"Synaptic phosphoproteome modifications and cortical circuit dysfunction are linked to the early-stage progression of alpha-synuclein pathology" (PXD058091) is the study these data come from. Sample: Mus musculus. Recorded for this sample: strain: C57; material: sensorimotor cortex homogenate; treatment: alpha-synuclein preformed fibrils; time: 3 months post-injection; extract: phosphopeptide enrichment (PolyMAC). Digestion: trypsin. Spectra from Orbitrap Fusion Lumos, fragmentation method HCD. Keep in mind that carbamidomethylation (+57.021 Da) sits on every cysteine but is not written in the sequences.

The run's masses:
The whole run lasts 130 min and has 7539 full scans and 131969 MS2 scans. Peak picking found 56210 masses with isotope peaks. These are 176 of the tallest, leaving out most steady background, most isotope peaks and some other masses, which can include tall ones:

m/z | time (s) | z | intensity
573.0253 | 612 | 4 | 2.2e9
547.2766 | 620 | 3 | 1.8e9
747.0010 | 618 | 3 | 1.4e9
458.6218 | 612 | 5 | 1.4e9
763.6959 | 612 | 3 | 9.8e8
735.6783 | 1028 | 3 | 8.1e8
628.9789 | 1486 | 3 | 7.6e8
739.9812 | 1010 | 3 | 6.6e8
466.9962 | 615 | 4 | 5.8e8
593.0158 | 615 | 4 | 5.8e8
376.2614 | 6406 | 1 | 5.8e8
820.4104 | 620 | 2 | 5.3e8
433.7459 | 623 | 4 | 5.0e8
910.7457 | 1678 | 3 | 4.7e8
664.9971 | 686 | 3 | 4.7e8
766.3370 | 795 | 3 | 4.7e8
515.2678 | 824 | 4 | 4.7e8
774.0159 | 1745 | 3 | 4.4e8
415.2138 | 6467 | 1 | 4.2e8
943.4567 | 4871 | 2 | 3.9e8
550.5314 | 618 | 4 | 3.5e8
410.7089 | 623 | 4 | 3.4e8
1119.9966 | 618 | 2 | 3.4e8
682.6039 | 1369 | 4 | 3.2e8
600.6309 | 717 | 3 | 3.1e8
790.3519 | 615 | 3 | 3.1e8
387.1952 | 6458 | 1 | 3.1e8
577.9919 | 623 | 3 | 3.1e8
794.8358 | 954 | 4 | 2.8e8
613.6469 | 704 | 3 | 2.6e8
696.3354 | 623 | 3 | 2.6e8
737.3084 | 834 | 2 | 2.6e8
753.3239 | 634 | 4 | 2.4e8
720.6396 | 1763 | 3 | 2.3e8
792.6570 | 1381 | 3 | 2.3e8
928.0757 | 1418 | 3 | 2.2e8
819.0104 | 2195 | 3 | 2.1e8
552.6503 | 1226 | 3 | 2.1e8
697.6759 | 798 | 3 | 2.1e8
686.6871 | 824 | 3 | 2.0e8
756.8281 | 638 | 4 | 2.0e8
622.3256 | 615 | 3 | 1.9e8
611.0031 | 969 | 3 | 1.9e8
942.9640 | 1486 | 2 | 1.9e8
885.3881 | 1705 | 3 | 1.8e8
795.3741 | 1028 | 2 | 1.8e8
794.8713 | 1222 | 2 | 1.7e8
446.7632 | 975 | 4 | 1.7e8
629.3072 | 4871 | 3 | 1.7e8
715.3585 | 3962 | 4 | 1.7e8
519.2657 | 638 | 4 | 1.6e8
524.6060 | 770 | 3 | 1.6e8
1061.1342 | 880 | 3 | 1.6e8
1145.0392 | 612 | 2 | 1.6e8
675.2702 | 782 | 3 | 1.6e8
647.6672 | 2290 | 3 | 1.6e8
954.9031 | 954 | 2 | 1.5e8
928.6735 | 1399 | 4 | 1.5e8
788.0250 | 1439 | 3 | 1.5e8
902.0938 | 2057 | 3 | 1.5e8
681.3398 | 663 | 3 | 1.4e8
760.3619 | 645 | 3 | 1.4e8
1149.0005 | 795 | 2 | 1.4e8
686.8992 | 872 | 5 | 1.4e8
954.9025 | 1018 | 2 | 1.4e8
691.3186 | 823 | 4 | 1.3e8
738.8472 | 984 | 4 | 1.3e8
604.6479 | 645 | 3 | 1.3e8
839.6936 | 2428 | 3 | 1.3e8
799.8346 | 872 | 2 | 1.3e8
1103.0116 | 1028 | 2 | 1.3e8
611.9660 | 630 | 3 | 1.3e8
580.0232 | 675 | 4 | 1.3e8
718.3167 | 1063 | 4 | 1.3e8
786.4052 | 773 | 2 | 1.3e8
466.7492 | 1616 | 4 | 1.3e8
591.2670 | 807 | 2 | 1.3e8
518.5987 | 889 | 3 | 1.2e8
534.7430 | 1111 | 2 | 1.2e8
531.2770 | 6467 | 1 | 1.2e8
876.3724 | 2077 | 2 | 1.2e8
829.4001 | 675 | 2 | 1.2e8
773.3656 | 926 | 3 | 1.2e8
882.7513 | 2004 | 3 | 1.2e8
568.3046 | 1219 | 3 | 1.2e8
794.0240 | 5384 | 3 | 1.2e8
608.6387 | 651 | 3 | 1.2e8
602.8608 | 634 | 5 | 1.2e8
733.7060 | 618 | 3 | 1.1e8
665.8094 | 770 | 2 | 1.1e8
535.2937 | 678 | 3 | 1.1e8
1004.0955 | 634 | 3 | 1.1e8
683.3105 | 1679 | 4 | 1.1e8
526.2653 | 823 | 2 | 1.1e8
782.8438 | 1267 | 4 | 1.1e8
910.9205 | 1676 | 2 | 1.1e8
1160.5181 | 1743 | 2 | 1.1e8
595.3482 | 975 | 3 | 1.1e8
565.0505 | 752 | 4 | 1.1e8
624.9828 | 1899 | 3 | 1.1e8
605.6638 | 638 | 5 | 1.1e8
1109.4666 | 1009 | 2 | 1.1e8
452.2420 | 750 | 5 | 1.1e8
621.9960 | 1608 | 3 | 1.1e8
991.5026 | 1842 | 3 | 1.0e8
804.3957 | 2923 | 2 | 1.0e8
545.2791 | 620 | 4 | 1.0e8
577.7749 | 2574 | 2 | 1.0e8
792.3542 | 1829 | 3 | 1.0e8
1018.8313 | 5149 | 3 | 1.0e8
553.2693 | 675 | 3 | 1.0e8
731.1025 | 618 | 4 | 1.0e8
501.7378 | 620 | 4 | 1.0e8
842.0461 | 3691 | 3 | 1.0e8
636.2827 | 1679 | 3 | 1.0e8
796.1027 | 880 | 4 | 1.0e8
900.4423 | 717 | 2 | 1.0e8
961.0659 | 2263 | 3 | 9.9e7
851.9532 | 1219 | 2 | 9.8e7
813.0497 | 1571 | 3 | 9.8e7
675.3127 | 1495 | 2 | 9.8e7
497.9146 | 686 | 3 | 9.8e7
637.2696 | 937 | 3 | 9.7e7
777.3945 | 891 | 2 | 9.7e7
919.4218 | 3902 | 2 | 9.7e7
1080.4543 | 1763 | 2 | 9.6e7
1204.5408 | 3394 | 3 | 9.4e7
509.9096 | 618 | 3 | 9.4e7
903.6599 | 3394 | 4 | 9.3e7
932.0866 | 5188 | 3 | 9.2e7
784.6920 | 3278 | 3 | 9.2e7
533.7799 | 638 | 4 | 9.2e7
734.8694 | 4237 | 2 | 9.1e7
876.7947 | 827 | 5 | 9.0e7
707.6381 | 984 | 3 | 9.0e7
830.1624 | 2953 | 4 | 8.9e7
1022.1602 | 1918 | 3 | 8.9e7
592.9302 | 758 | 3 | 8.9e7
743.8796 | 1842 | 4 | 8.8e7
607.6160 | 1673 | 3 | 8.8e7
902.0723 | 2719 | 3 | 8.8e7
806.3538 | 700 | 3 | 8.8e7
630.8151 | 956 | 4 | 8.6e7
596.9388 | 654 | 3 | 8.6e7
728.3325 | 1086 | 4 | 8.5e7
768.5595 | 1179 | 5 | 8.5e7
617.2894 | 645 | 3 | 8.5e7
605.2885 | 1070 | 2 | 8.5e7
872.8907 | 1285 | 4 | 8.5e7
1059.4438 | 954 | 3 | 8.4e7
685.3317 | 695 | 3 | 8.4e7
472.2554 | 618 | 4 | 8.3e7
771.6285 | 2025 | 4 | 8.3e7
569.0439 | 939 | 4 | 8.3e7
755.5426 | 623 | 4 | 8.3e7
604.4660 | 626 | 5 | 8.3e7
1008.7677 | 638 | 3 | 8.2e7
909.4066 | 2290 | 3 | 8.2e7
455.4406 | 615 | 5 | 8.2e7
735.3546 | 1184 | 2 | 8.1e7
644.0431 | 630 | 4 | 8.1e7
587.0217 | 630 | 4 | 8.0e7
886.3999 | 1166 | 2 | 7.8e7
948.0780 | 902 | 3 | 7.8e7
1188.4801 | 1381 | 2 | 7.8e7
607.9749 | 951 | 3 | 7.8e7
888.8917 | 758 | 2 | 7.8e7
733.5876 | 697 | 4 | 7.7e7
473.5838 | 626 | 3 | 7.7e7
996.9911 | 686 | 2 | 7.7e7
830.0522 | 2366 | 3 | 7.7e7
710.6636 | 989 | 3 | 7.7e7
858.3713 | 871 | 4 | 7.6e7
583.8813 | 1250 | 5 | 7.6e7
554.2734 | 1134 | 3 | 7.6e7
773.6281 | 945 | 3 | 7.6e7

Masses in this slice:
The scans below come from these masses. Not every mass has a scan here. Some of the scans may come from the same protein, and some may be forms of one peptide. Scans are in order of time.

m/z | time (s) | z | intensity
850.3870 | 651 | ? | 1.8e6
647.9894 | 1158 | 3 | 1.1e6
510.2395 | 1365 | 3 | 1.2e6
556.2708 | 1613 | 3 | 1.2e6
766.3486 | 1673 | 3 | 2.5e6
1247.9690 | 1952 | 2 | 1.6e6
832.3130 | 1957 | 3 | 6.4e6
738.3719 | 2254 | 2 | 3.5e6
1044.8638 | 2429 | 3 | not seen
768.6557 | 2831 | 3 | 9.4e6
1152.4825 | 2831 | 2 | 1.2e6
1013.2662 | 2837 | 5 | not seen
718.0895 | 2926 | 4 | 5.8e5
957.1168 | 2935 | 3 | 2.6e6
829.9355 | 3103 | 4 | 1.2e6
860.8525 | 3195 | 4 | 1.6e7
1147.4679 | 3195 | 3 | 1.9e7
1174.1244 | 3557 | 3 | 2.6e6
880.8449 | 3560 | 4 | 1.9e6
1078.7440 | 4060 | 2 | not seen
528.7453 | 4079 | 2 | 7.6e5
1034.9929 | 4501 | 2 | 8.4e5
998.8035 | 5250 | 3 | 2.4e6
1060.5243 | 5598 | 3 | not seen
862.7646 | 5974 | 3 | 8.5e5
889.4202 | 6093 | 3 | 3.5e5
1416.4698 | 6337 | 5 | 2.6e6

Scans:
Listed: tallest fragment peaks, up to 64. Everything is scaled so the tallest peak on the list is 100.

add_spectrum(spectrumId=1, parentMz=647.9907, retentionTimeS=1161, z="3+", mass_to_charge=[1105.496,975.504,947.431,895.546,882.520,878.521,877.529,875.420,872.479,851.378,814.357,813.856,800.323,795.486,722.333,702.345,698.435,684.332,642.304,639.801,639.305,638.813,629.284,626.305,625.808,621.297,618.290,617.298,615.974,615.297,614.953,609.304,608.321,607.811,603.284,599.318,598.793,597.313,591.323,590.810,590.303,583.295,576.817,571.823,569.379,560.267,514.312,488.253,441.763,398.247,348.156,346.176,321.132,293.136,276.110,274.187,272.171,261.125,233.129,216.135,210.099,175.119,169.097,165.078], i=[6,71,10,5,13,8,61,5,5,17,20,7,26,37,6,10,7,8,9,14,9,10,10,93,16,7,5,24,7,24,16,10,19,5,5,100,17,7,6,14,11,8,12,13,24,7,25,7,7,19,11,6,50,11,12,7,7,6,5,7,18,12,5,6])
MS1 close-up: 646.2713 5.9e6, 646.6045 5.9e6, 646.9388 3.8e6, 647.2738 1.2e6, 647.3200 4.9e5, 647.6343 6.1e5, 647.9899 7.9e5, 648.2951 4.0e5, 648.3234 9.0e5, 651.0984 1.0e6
Putative peptide: KSS(+79.97)SSSGVPYSPAIPNKR
Confidence: outside chance, 25%
Other possibilities: KSSS(+79.97)SSGVPYSPAIPNKR [outside chance, 25%]; KSSSS(+79.97)SGVPYSPAIPNKR [outside chance, 20%]; KSSSSS(+79.97)GVPYSPAIPNKR [outside chance, 20%]
Too few site-determining ions to place the modification firmly.
What each peak is (top candidate):
795.486 y7
800.323 b8
514.312 y4
398.247 y7^2+
882.520 y8
571.823 y10^2+
175.119 y1
702.345 b8-H3PO4
698.435 y6
216.135 b2
441.763 y8^2+
875.420 b17-H2O^2+

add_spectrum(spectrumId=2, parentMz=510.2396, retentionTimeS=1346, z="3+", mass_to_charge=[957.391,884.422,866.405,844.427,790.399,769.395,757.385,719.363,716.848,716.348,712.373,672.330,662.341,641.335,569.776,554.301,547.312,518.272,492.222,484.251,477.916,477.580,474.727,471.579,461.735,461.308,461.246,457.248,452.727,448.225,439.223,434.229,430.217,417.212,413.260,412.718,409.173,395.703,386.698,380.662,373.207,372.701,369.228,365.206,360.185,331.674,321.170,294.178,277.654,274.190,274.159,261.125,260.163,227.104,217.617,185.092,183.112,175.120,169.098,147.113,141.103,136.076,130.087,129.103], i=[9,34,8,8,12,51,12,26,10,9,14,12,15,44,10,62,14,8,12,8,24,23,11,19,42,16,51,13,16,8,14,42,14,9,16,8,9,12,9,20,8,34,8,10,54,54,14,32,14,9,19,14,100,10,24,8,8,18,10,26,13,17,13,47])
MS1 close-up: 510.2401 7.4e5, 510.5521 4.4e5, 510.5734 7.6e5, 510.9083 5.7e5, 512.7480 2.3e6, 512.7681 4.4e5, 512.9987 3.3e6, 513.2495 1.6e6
Putative peptide: RHAS(+79.97)LDGASPYFK
Confidence: secure, 99%
What each peak is:
554.301 y4
331.674 b6-H3PO4^2+
360.185 b7-H3PO4^2+
769.395 y7
129.103 y1-H2O
641.335 y5
434.229 b4-H3PO4
884.422 y8
719.363 b7-H3PO4
147.113 y1
217.617 b4-H3PO4^2+
477.916 parent-H3PO4^3+ iso1
477.580 parent-H3PO4^3+
380.662 b6^2+
274.159 b5-H3PO4^2+
136.076 imm. Y
662.341 b6-H3PO4
439.223 b9-H3PO4^2+
712.373 y6
321.170 y5^2+
547.312 b5-H3PO4
261.125 int(PY)
277.654 y4^2+
130.087 y1-NH3
457.248 y3
790.399 b8-H3PO4
395.703 b8-H3PO4^2+
365.206 b3
957.391 b9-H2O
409.173 b7^2+
185.092 int(SP)
866.405 y8-H2O

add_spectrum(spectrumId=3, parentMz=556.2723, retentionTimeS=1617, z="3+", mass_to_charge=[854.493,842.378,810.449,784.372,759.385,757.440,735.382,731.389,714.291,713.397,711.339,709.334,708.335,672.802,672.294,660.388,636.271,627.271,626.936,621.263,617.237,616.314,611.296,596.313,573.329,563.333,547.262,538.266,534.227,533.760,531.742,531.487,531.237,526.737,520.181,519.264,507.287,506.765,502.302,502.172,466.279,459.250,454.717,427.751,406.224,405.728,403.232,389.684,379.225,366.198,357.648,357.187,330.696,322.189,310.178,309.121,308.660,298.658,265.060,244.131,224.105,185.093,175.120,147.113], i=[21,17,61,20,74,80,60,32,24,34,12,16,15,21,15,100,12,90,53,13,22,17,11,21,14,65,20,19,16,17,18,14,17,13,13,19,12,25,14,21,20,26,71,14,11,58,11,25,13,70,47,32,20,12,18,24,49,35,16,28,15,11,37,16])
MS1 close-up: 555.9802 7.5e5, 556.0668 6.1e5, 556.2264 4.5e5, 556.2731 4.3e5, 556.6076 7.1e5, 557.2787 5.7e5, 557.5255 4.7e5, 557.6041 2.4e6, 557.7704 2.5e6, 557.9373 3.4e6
Putative peptide: VGGREPYPGS(+79.97)AEVIR
Confidence: probable, 90%
What each peak is:
759.385 b7
454.717 y8^2+
810.449 y8-H3PO4
735.382 y14-H3PO4^2+
405.728 y8-H3PO4^2+
175.120 y1
298.658 b6^2+
713.397 y7-H3PO4
731.389 a7
596.313 b6
784.372 y14^2+

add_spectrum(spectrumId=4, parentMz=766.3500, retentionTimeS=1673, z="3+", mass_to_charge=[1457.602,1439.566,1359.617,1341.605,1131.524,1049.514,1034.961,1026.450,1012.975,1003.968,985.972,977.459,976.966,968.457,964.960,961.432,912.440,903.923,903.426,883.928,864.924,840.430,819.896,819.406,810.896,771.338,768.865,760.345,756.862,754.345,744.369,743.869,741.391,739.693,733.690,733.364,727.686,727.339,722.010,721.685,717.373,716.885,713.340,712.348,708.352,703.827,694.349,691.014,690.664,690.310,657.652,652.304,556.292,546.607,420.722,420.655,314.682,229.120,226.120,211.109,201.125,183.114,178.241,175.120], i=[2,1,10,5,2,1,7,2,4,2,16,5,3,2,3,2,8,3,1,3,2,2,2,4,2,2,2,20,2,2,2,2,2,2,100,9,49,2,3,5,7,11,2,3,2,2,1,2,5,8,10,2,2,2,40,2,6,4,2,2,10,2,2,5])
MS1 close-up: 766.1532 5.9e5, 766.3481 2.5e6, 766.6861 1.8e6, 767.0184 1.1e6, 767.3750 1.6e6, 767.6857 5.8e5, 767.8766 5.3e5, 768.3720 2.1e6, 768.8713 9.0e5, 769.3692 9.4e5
Putative peptide: EVFGETLNES(+79.97)RDPDRAPER
Confidence: probable, 95%
Other possibilities: EVFGET(+79.97)LNESRDPDRAPER [outside chance, 5%]
Too few site-determining ions to place the modification firmly.
What each peak is (top candidate):
733.690 parent-H3PO4^3+
420.722 y7^2+
760.345 parent-H2O^3+
985.972 y17-H3PO4^2+
201.125 a2
1359.617 b12-H3PO4
690.310 y17^3+
912.440 y16-H3PO4^2+
1034.961 y17^2+
314.682 y5^2+
175.120 y1
819.406 y14-H3PO4^2+
229.120 b2
1012.975 b18-H3PO4^2+
712.348 y12-H3PO4^2+
883.928 y15-H3PO4^2+
961.432 y16^2+
1026.450 y17-NH3^2+
556.292 y9^2+
211.109 b2-H2O
840.430 y7
1457.602 b12

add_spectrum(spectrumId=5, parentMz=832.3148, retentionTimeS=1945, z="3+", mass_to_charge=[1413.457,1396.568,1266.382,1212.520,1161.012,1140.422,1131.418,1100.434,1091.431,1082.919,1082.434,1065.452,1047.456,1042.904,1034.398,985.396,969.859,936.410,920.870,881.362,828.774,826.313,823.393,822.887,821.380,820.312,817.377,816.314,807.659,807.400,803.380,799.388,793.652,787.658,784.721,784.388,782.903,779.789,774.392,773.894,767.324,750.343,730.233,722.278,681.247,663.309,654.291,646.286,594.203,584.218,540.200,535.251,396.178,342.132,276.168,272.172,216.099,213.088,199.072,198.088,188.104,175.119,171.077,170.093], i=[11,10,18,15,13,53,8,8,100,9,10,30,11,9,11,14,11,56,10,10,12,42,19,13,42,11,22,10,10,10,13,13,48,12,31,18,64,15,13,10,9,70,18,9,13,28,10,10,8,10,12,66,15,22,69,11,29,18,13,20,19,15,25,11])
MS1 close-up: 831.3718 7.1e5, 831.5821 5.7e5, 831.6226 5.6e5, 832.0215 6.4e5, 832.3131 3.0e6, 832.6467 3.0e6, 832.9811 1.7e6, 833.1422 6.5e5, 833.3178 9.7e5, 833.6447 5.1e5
Putative peptide: QSPDEFCHS(+79.97)DFEDASQGSDTR
Confidence: secure, 99%
What each peak is:
1091.431 y19-H3PO4^2+
750.343 y7
276.168 y2
535.251 y5
936.410 y9
1140.422 y19^2+
826.313 parent-H2O^3+
821.380 y8
1065.452 y10
216.099 b2
663.309 y6
342.132 int(PDE)
198.088 b2-H2O
188.104 a2
213.088 int(PD)
1266.382 b10-NH3
1212.520 y11
175.119 y1
985.396 y17-H3PO4^2+
199.072 b2-NH3
540.200 b5-NH3
828.774 b13-H2O^2+
969.859 y16^2+
1413.457 b11-NH3
920.870 y16-H3PO4^2+
646.286 y6-NH3
1396.568 y13-H3PO4
816.314 y14^2+
1042.904 y18-H3PO4^2+
767.324 y14-H3PO4^2+
1131.418 y19-H2O^2+

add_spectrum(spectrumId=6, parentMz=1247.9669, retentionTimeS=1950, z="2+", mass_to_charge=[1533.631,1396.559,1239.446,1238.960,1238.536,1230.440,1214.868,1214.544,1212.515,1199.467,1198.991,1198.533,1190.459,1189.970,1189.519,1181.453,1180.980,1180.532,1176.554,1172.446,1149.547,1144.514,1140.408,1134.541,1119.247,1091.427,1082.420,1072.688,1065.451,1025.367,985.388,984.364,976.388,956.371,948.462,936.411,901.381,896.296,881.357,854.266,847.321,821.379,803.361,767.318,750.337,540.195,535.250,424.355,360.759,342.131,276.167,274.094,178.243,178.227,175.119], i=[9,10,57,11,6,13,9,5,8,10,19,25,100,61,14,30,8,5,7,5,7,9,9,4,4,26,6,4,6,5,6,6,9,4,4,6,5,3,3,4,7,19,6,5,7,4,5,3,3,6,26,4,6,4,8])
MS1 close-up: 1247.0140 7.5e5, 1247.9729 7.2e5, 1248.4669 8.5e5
Same neutral mass as scan 5, at another charge and at about the same time. The peaks in common include that scan's y2, y5, y7, y8, y9, y10, y11 and y19^2+.
Putative peptide: QSPDEFCHS(+79.97)DFEDASQGSDTR
Confidence: secure, 99%
What each peak is:
1239.446 parent-NH3^2+
1091.427 y19-H3PO4^2+
276.167 y2
821.379 y8
1198.991 parent-H3PO4^2+
1238.960 parent-H2O^2+
1396.559 y13-H3PO4
1140.408 y19^2+
1533.631 y14-H3PO4
1212.515 y11
175.119 y1
750.337 y7
847.321 y15-H3PO4^2+
1065.451 y10
985.388 y17-H3PO4^2+
936.411 y9
803.361 y8-H2O
984.364 b8-NH3
342.131 int(PDE)
767.318 y14-H3PO4^2+
1025.367 y17-H2O^2+
535.250 y5
540.195 b5-NH3

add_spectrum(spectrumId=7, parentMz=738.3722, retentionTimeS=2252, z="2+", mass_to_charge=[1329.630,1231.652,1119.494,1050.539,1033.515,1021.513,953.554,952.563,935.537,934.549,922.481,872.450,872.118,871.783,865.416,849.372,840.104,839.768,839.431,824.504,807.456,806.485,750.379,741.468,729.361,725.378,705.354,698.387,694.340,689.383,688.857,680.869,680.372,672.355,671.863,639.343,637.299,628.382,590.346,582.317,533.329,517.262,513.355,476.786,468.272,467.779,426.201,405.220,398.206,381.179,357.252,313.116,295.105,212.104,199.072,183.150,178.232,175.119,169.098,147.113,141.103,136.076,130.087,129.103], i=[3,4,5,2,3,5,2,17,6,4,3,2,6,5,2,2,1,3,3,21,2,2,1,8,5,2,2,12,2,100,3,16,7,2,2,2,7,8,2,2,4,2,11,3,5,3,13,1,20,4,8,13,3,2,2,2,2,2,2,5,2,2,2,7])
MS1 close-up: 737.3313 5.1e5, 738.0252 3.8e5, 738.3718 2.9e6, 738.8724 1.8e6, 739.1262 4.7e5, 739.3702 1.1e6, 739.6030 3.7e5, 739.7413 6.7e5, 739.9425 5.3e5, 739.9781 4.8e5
Putative peptide: (-17.03)-QSNIQT(+79.97)LDRPIK
Confidence: secure, 99%
What each peak is:
689.383 parent-H3PO4^2+
824.504 y7-H3PO4
398.206 a4
952.563 y8-H3PO4
313.116 b3
426.201 b4
513.355 y4
628.382 y5
357.252 y3
741.468 y6
129.103 y1-H2O
637.299 b6-H3PO4
147.113 y1
1119.494 b9
1021.513 b9-H3PO4
729.361 parent-H2O^2+
1231.652 b11-H3PO4
533.329 y9-H3PO4^2+
295.105 b3-H2O
922.481 y7
476.786 y8-H3PO4^2+
1033.515 y8-NH3
1329.630 b11
865.416 b8-H3PO4
130.087 y1-NH3
517.262 y8-NH3^2+
582.317 y9^2+
639.343 y10^2+
1050.539 y8
590.346 y10-H3PO4^2+
199.072 b2
750.379 b7-H3PO4

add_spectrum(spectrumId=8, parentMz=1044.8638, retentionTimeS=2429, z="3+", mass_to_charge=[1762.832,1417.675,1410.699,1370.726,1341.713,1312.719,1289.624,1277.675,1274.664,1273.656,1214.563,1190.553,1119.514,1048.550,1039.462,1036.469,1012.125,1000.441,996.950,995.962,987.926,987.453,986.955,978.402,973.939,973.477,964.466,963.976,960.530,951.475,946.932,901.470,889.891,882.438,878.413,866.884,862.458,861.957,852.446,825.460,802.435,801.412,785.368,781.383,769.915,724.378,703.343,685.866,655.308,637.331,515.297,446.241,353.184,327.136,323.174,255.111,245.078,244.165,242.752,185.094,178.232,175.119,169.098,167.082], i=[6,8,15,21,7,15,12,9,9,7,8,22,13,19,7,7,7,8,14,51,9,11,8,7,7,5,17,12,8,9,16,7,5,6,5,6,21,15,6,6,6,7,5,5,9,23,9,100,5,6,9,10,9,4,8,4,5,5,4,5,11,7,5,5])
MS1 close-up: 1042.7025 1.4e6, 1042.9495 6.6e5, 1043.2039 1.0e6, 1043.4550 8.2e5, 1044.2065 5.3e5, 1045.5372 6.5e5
Putative peptide: ANS(+79.97)VQAARPAPAPVPSPAPPQPVQPGPPGGSR
Confidence: probable, 90%
What each peak is:
685.866 y14^2+
724.378 y8
862.458 y18^2+ iso1
1370.726 y14
1048.550 y11
1410.699 b14
861.957 y18^2+
1312.719 b14-H3PO4
769.915 y16^2+
1274.664 y13 iso1
353.184 int(PSPA)
1214.563 b12
323.174 int(PPQ)
175.119 y1
1273.656 y13
1762.832 b18
637.331 y13^2+
852.446 y9
255.111 b3-H3PO4

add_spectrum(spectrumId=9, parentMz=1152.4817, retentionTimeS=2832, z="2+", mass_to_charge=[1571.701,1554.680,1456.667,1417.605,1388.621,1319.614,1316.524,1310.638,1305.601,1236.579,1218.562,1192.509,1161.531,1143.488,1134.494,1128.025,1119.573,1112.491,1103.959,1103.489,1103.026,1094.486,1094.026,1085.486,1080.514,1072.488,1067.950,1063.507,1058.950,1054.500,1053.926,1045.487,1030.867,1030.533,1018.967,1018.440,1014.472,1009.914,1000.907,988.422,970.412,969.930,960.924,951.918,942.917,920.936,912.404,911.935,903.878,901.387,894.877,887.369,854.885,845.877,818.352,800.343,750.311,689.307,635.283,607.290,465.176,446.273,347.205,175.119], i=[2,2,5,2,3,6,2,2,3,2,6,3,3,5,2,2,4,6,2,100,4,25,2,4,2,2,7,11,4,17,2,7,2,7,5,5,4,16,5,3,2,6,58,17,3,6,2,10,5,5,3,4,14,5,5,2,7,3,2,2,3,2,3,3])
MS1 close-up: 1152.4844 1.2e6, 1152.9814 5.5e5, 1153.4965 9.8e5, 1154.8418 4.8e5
Putative peptide: VADPDHDHTGFLT(+79.97)EY(+79.97)VATR
Confidence: secure, 99%
What each peak is:
1103.489 parent-H3PO4^2+
960.924 y16-H3PO4^2+
1009.914 y16^2+
854.885 y14-H3PO4^2+
750.311 b7
1218.562 y10-H3PO4
1319.614 y11-H3PO4
903.878 y14^2+
1000.907 y16-H2O^2+
901.387 y7-H3PO4
818.352 y6
1018.440 y17-H3PO4^2+
1143.488 parent-H2O^2+
1456.667 y12-H3PO4
887.369 b8
1014.472 y8-H3PO4
465.176 int(DPDH)
1192.509 b11
1161.531 y9-H3PO4
347.205 y3
175.119 y1
689.307 y5
988.422 b9
1305.601 b12
894.877 y14-H2O^2+
1388.621 b13-H3PO4
635.283 b6
970.412 b9-H2O
1571.701 y13-H3PO4
446.273 y4
800.343 y6-H2O
607.290 a6
1316.524 y10
1417.605 y11
912.404 y15-H3PO4^2+

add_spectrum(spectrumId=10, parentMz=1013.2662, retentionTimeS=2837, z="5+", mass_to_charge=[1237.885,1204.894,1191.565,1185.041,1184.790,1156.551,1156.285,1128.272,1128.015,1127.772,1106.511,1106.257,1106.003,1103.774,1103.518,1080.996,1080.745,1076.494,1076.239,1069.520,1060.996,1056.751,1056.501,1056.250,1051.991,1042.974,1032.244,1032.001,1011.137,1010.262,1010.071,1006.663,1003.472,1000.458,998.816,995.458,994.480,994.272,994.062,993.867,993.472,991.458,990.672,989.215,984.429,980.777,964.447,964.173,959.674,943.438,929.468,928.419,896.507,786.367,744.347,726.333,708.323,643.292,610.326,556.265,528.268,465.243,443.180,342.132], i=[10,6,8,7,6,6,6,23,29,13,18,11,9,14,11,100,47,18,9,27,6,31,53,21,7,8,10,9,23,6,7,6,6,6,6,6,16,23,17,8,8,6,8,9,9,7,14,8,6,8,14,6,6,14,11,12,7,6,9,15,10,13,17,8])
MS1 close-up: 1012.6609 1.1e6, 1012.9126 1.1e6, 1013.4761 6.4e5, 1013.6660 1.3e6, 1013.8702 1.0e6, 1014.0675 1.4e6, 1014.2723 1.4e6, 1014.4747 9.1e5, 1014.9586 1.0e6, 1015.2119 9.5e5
Putative peptide: no confident match

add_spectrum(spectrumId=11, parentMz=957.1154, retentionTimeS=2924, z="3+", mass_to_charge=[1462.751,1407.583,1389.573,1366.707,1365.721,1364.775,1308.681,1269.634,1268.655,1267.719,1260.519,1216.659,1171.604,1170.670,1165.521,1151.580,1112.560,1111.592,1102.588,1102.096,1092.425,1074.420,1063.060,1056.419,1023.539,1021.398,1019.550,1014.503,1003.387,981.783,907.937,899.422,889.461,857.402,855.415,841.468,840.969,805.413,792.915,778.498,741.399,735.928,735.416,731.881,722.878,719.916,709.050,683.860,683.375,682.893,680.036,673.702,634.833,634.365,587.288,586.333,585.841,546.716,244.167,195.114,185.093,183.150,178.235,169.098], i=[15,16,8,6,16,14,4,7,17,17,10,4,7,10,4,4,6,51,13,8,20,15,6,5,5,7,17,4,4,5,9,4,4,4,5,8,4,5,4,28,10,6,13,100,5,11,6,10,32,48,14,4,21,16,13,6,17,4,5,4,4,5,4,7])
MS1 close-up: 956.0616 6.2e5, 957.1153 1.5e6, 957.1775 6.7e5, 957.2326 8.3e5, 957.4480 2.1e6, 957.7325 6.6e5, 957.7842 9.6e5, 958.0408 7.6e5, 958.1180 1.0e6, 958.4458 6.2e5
Putative peptide: SGDSSGSGSGGGGAAPAFPPPPES(+79.97)PPALRPK
Confidence: probable, 90%
What each peak is:
731.881 y13^2+
682.893 y13-H3PO4^2+
778.498 y7
634.833 y11^2+
1092.425 b15
1267.719 y12-H3PO4
1268.655 y11
585.841 y11-H3PO4^2+
634.365 y12-H3PO4^2+
1365.721 y12
1407.583 b18
1074.420 b15-H2O
1462.751 y13
1364.775 y13-H3PO4
1260.519 b17
1170.670 y11-H3PO4
1389.573 b18-H2O
1171.604 y10
169.098 int(AP)
1021.398 b14
805.413 y14^2+
722.878 y13-H2O^2+
244.167 y2
889.461 y16^2+
195.114 int(PP)
1003.387 b14-H2O

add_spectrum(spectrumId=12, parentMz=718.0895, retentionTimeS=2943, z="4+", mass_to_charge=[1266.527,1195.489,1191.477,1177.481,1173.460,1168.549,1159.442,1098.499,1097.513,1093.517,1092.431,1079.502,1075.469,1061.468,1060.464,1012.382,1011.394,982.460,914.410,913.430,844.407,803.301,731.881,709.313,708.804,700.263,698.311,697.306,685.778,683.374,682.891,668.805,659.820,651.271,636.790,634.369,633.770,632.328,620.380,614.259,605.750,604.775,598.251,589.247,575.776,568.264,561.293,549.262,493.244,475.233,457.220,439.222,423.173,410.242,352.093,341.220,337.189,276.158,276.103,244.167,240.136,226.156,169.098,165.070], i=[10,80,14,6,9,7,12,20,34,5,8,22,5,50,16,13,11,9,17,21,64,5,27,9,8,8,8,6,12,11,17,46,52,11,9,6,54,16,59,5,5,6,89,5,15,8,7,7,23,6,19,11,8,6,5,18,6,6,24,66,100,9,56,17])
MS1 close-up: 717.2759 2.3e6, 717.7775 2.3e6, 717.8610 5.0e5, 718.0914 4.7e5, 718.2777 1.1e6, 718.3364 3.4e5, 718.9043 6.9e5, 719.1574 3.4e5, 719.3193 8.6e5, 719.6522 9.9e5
The same neutral mass as scan 11, at another charge and at about the same time. The peaks in common include that scan's b15, y2 and y13^2+.
Putative peptide: SGDSSGSGSGGGGAAPAFPPPPES(+79.97)PPALRPK
Confidence: uncertain, 60%
Other possibilities: something unlisted [uncertain, 40%]
What each peak is:
244.167 y2
731.881 y13^2+
341.220 y6^2+
682.891 y13-H3PO4^2+
226.156 y2-H2O
1092.431 b15
634.369 y12-H3PO4^2+

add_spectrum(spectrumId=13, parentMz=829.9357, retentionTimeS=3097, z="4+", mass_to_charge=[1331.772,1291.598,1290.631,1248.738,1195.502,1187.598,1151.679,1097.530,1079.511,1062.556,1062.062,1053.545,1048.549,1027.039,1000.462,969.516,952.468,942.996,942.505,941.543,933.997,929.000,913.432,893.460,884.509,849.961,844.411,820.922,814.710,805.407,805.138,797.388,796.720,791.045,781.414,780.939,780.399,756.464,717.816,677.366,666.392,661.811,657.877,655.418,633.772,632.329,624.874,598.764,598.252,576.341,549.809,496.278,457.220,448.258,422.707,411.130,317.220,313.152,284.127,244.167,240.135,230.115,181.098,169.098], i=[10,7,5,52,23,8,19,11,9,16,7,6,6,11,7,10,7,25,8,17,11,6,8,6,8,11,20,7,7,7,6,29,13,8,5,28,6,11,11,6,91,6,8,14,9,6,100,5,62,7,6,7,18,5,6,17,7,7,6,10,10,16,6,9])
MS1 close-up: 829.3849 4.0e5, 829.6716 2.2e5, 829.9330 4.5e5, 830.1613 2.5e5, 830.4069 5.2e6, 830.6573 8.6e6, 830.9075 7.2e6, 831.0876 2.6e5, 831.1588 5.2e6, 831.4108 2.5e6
Putative peptide: QPQIT(+79.97)M(+15.99)IPPSAQPPRTQTPPLGQTPQLGLK
Confidence: uncertain, 40%
Other possibilities: QPQITM(+15.99)IPPSAQPPRTQT(+79.97)PPLGQTPQLGLK [outside chance, 30%]; QPQITM(+15.99)IPPS(+79.97)AQPPRTQTPPLGQTPQLGLK [outside chance, 10%]; QPQITM(+15.99)IPPSAQPPRT(+79.97)QTPPLGQTPQLGLK [outside chance, 5%]
Too few site-determining ions to place the modification firmly.
What each peak is (top candidate):
624.874 y12^2+
666.392 y13-H2O^2+
1248.738 y12
780.939 y15-H2O^2+
1151.679 y11
941.543 y9
230.115 int(TQ)
655.418 y6
756.464 y7
1331.772 y13-H2O
884.509 y8
820.922 b15-H3PO4^2+
317.220 y3
576.341 y11^2+
1290.631 b12-H3PO4

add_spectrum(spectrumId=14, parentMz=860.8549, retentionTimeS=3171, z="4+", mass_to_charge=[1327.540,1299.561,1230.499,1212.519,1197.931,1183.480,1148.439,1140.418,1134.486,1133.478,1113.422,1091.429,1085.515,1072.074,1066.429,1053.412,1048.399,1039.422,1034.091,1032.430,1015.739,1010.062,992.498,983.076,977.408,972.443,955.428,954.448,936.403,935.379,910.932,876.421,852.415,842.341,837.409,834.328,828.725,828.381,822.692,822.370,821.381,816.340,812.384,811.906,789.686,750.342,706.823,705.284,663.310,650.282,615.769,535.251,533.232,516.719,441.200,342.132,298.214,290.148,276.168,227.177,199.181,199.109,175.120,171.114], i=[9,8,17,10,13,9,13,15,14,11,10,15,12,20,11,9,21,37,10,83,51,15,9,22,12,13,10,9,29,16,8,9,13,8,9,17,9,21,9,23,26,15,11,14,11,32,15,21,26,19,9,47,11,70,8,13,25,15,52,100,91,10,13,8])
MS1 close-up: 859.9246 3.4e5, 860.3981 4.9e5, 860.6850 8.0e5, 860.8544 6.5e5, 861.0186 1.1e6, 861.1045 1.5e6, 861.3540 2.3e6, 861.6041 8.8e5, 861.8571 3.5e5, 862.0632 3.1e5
Against scan 5, this peptide measures about 945.47 Da heavier. The peaks in common include that scan's y2, y5, y6, y7, y8, y9, y11 and y19^2+.
Putative peptide: LLAPEDVKQS(+79.97)PDEFCHS(+79.97)DFEDASQGSDTR
Confidence: probable, 90%
What each peak is:
227.177 b2
199.181 a2
276.168 y2
535.251 y5
750.342 y7
936.403 y9
821.381 y8
663.310 y6
298.214 b3
705.284 b17^3+
1048.399 y26^3+
1072.074 y27^3+
1140.418 y19^2+
1091.429 y19-H3PO4^2+
175.120 y1
342.132 int(PED)
533.232 y10^2+
1212.519 y11
1327.540 y12
441.200 int(PEDV)

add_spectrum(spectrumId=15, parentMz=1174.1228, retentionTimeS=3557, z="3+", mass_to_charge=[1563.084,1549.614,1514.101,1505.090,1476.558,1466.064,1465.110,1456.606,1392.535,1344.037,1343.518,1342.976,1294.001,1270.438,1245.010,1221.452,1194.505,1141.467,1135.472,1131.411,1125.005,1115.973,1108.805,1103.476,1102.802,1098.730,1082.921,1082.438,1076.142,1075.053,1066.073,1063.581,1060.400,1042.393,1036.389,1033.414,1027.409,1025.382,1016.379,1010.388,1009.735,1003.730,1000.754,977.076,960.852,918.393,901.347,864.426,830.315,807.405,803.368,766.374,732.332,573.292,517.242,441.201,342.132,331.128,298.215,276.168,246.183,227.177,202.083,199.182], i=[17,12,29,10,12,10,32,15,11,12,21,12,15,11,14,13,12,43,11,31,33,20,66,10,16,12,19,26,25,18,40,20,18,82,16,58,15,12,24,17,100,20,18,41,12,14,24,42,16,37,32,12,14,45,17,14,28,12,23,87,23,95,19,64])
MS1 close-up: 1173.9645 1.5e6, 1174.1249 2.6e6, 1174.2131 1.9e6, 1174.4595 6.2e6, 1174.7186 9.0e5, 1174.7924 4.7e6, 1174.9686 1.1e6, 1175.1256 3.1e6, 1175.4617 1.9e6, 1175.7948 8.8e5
Relative to scan 14, this peptide measures about 79.96 Da heavier. The peaks in common include scan 14's b2, b3 and y2. Moved by the same mass, divided by the ion's charge: that scan's y7 to 830.315, y8 to 901.347, y9 to 1016.379, y26^3+ to 1075.053, y27^3+ to 1098.730.
Putative peptide: LLAPEDVKQS(+79.97)PDEFCHS(+79.97)DFEDASQGS(+79.97)DTR
Confidence: probable, 85%
Other possibilities: something unlisted [outside chance, 15%]
What each peak is:
227.177 b2
276.168 y2
199.182 a2
1141.467 parent-H3PO4^3+
803.368 y8-H3PO4
1131.411 y19-H3PO4^2+
342.132 int(PED)
1016.379 y9
901.347 y8
298.215 b3
1063.581 b10-H3PO4
1075.053 y26^3+
517.242 y5-H3PO4
1563.084 y26-H3PO4^2+
830.315 y7
441.201 int(PEDV)
918.393 y9-H3PO4
732.332 y7-H3PO4
1025.382 y17-H3PO4^2+
1098.730 y27^3+
960.852 y16-H3PO4^2+
1194.505 y11-H3PO4
1392.535 y23-H3PO4^2+

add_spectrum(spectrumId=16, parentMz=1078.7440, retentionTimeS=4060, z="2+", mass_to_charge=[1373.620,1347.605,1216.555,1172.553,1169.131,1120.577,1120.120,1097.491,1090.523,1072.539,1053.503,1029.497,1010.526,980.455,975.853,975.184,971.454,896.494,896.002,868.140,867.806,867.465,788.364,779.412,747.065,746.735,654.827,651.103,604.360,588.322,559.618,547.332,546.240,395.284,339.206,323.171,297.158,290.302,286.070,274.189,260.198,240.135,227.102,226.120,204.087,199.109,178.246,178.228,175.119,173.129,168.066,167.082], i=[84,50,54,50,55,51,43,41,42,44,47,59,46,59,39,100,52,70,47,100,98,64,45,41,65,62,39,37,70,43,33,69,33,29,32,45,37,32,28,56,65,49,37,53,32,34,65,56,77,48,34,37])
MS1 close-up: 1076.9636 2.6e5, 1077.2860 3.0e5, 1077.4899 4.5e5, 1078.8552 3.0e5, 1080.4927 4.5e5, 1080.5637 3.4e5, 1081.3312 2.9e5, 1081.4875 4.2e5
Putative peptide: unidentified

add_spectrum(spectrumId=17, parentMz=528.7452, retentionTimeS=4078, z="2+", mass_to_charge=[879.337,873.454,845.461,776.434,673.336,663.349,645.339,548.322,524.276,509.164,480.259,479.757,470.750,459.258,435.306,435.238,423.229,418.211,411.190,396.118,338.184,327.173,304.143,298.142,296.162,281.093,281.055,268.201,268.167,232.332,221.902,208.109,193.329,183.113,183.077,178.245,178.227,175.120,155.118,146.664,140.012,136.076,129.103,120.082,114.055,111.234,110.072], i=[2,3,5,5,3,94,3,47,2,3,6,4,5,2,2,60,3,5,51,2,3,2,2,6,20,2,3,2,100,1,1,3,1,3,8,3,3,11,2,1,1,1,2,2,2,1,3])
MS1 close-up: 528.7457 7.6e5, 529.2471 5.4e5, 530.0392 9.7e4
Putative peptide: (+42.01)-AS(+79.97)LDLPYR
Confidence: secure, 99%
What each peak is:
663.349 y5
435.238 y3
411.190 b4-H3PO4
548.322 y4
296.162 b3-H3PO4
175.120 y1
183.077 b2-H3PO4
776.434 y6
418.211 y3-NH3
845.461 y7-H3PO4
479.757 parent-H3PO4^2+
338.184 y2
509.164 b4
645.339 y5-H2O
281.055 b2
423.229 y7-H3PO4^2+
281.093 int(S(+79.97)L)
524.276 b5-H3PO4
396.118 int(S(+79.97)LD)
114.055 b1
136.076 imm. Y

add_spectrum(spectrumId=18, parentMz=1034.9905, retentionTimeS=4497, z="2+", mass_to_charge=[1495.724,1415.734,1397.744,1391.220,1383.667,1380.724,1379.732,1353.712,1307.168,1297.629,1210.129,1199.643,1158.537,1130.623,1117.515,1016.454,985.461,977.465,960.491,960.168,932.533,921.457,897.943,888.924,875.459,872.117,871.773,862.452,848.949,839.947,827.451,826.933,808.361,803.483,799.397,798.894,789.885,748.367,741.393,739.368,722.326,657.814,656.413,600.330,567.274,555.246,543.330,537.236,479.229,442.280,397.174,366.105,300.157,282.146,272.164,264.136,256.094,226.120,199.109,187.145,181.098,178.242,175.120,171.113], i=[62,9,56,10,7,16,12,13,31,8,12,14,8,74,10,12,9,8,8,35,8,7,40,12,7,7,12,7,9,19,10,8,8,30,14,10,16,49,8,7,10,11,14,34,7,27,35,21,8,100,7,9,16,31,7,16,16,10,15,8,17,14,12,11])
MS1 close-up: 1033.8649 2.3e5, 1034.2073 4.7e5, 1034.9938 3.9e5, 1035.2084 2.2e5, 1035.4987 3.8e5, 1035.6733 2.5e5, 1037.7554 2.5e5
Putative peptide: DSAPTTPTS(+79.97)PTEFLTPGLR as its M+1 isotope
Confidence: secure, 99%
What each peak is:
442.280 y4
1130.623 y10
1495.724 y13
1397.744 y13-H3PO4
748.367 y13^2+
897.943 y16^2+
543.330 y5
600.330 y11-H3PO4^2+
282.146 int(PTT-H2O)
803.483 y7
555.246 b6-H2O
181.098 int(PT-H2O)
789.885 y14-H2O^2+
256.094 b3-H2O
300.157 int(PTT)
199.109 int(PT)
656.413 y6
799.397 y14^2+ iso1
1199.643 y11-H3PO4
175.120 y1
171.113 int(GL)
798.894 y14^2+
848.949 y16-H3PO4^2+
366.105 int(PTS(+79.97))
1297.629 y11
932.533 y8
739.368 y13-H2O^2+

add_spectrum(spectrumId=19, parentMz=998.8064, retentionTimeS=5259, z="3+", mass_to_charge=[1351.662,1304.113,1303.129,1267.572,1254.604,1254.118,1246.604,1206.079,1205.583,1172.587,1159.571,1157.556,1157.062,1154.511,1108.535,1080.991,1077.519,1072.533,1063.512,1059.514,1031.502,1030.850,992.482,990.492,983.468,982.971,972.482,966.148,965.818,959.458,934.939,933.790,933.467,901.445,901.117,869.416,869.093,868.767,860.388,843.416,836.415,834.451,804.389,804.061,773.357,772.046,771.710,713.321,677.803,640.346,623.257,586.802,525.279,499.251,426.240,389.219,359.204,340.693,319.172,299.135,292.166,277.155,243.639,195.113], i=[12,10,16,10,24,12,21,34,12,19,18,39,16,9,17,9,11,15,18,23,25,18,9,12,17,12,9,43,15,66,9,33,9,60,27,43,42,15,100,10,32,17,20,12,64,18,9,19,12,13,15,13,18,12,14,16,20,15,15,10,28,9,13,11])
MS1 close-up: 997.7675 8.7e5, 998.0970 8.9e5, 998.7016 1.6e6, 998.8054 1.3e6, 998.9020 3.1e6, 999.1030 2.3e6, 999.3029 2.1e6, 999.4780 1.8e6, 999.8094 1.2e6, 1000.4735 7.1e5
Putative peptide: IYIDS(+79.97)PTNTSISAASFSSLVSPQGGDGSR
Confidence: favoured, 75%
Other possibilities: something unlisted [outside chance, 25%]
What each peak is:
860.388 y9
959.458 y10
773.357 y8
966.148 parent-H3PO4^3+
1246.604 y13
1159.571 y12
1072.533 y11
319.172 y3
1267.572 b11-H2O
277.155 b2

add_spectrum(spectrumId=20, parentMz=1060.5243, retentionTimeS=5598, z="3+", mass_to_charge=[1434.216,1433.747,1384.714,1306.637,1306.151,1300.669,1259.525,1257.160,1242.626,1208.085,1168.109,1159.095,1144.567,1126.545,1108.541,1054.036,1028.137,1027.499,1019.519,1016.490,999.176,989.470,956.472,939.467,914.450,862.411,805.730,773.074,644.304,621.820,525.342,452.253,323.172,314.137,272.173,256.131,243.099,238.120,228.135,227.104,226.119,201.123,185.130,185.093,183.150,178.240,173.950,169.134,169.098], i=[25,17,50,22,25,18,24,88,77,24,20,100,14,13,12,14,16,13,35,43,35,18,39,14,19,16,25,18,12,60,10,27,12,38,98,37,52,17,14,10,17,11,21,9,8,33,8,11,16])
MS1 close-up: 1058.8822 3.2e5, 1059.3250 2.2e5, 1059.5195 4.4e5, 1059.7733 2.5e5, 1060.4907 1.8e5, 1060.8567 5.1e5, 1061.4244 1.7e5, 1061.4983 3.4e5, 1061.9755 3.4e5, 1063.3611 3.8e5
Putative peptide: (+42.01)-AEAPASPVPLS(+79.97)PLEVELDPEFEPQSRPR
Confidence: probable, 90%
What each peak is:
1159.095 y20-H3PO4^2+
272.173 y2
1257.160 y22-H3PO4^2+
1242.626 y10
621.820 y10^2+
243.099 b2
1384.714 y25-H3PO4^2+
314.137 b3
256.131 int(PAS)
1019.519 y17^2+
452.253 int(PASPV)
1306.151 y22^2+
1208.085 y20^2+
914.450 y15^2+
1300.669 y23-H3PO4^2+
226.119 int(PQ)
238.120 int(PAS-H2O)
169.098 int(AP)
1054.036 y18-H3PO4^2+
227.104 int(PE)
185.093 int(SP)

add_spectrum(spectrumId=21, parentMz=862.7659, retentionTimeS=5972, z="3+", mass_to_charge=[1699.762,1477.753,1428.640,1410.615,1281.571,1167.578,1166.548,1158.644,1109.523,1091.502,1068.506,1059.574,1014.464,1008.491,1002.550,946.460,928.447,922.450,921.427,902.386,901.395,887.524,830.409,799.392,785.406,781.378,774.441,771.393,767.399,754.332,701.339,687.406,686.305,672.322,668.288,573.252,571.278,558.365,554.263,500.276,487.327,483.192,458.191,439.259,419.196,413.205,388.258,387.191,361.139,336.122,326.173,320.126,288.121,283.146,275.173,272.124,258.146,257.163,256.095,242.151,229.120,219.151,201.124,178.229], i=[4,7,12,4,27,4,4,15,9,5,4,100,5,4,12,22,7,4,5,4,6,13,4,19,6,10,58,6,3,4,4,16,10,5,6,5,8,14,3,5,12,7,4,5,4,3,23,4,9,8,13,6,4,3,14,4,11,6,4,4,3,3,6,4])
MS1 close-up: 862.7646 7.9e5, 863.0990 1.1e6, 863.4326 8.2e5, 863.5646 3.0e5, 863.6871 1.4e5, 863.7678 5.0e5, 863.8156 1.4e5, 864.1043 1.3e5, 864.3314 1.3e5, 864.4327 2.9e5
Putative peptide: ASDSPIDLFYGDFVGDISEAVIQK
Confidence: secure, 99%
What each peak is:
1059.574 y10
774.441 y7
1281.571 b12
388.258 y3
946.460 b9
799.392 b8
687.406 y6
1158.644 y11
275.173 y2
558.365 y5
887.524 y8
326.173 int(PID)
1428.640 b13
487.327 y4
1002.550 y9
258.146 y2-NH3
686.305 b7
781.378 b8-H2O
1109.523 b10
361.139 b4
571.278 b6
336.122 int(YGD)
928.447 b9-H2O
1477.753 y14
483.192 int(FYGD)
201.124 int(IS)
771.393 a8
257.163 y2-H2O
668.288 b7-H2O
320.126 int(GDF)
439.259 int(PIDL)
1091.502 b10-H2O
272.124 int(VGD)
256.095 b3-H2O
387.191 int(SEAV)
242.151 int(IQ)
1699.762 b16
419.196 int(GDFV)
288.121 int(SEA)
1166.548 b11
458.191 b5
413.205 int(DSPI)
229.120 int(ID)

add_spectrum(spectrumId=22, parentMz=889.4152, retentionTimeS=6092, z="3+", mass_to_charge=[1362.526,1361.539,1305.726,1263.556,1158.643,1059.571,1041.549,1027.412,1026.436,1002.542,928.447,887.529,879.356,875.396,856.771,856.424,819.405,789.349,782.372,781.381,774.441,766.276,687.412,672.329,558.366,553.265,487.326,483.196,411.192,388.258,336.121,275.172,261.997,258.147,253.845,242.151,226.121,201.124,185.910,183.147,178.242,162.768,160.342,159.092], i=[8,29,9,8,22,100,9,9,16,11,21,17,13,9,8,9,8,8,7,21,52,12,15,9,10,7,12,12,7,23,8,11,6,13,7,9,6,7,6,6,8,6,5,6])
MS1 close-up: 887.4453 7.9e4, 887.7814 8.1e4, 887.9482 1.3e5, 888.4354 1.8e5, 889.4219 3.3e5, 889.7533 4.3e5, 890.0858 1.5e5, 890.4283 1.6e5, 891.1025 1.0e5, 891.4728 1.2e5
Compared with scan 21, this peptide measures about 79.95 Da heavier. Shared peaks include scan 21's y4, y5, y6, y7, y8, y9, y10 and y11. Shifted by that mass: that scan's b8 to 879.356, b12 to 1361.539.
Putative peptide: ASDS(+79.97)PIDLFYGDFVGDISEAVIQK
Confidence: favoured, 75%
Other possibilities: AS(+79.97)DSPIDLFYGDFVGDISEAVIQK [outside chance, 15%]
Too few site-determining ions to place the modification firmly.
What each peak is (top candidate):
1059.571 y10
774.441 y7
1361.539 b12
388.258 y3
1158.643 y11
928.447 b9-H3PO4
781.381 b8-H3PO4
887.529 y8
1026.436 b9
687.412 y6
258.147 y2-NH3
879.356 b8
487.326 y4
766.276 b7
275.172 y2
1002.542 y9
558.366 y5
1305.726 y12
1041.549 y10-H2O
242.151 int(IQ)
856.771 parent-H3PO4^3+
1263.556 b12-H3PO4
336.121 int(YGD)
201.124 int(IS)
553.265 b6-H3PO4

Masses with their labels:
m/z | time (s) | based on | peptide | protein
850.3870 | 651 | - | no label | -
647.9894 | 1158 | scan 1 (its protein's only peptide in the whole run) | KSS(+79.97)SSSGVPYSPAIPNKR (site uncertain) | Exoc7 (rests on one peptide)
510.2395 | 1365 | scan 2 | RHAS(+79.97)LDGASPYFK | Cbarp
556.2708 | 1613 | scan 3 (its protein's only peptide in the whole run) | VGGREPYPGS(+79.97)AEVIR | Nrxn1 (rests on one peptide)
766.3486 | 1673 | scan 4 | EVFGETLNES(+79.97)RDPDRAPER (site uncertain) | Kctd16
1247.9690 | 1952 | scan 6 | QSPDEFCHS(+79.97)DFEDASQGSDTR | Kctd16
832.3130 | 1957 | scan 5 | QSPDEFCHS(+79.97)DFEDASQGSDTR | Kctd16
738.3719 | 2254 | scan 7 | (-17.03)-QSNIQT(+79.97)LDRPIK | Kctd16
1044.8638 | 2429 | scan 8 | ANS(+79.97)VQAARPAPAPVPSPAPPQPVQPGPPGGSR | Rph3a
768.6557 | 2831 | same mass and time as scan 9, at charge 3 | VADPDHDHTGFLT(+79.97)EY(+79.97)VATR | Mapk1
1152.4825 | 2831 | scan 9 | VADPDHDHTGFLT(+79.97)EY(+79.97)VATR | Mapk1
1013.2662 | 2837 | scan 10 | no label | -
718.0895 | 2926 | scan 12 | SGDSSGSGSGGGGAAPAFPPPPES(+79.97)PPALRPK (uncertain) | Cbarp, if the peptide is right
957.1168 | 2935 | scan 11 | SGDSSGSGSGGGGAAPAFPPPPES(+79.97)PPALRPK | Cbarp
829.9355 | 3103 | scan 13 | QPQIT(+79.97)M(+15.99)IPPSAQPPRTQTPPLGQTPQLGLK (site uncertain) | Eif4g2
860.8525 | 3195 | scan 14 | LLAPEDVKQS(+79.97)PDEFCHS(+79.97)DFEDASQGSDTR | Kctd16
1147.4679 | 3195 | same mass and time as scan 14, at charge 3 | LLAPEDVKQS(+79.97)PDEFCHS(+79.97)DFEDASQGSDTR | Kctd16
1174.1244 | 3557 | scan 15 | LLAPEDVKQS(+79.97)PDEFCHS(+79.97)DFEDASQGS(+79.97)DTR | Kctd16
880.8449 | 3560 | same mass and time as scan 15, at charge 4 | LLAPEDVKQS(+79.97)PDEFCHS(+79.97)DFEDASQGS(+79.97)DTR | Kctd16
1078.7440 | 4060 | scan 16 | no label | -
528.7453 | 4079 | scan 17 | (+42.01)-AS(+79.97)LDLPYR | Fbxo41
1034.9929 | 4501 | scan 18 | DSAPTTPTS(+79.97)PTEFLTPGLR as its M+1 isotope | Sacs
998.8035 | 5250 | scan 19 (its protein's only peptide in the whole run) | IYIDS(+79.97)PTNTSISAASFSSLVSPQGGDGSR (uncertain) | Smpd3, if the peptide is right (rests on one peptide)
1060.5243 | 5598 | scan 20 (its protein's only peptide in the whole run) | (+42.01)-AEAPASPVPLS(+79.97)PLEVELDPEFEPQSRPR | Foxo3 (rests on one peptide)
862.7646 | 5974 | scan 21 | ASDSPIDLFYGDFVGDISEAVIQK | Gda
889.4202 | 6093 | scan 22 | ASDS(+79.97)PIDLFYGDFVGDISEAVIQK (site uncertain) | Gda
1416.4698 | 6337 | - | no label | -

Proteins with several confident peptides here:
- Scans 2 and 11: 2 peptides of Voltage-dependent calcium channel beta subunit-associated regulatory protein (Cbarp, Q66L44). These scans cover residues 287-299 and 455-485 of its 698 residues. Scan 12 may belong here too.
- Scans 4, 5, 6, 7, 14 and 15: 4 peptides of BTB/POZ domain-containing protein KCTD16 (Kctd16, Q5DTY9). These scans cover residues 121-149, 203-221 and 335-346 of its 427 residues.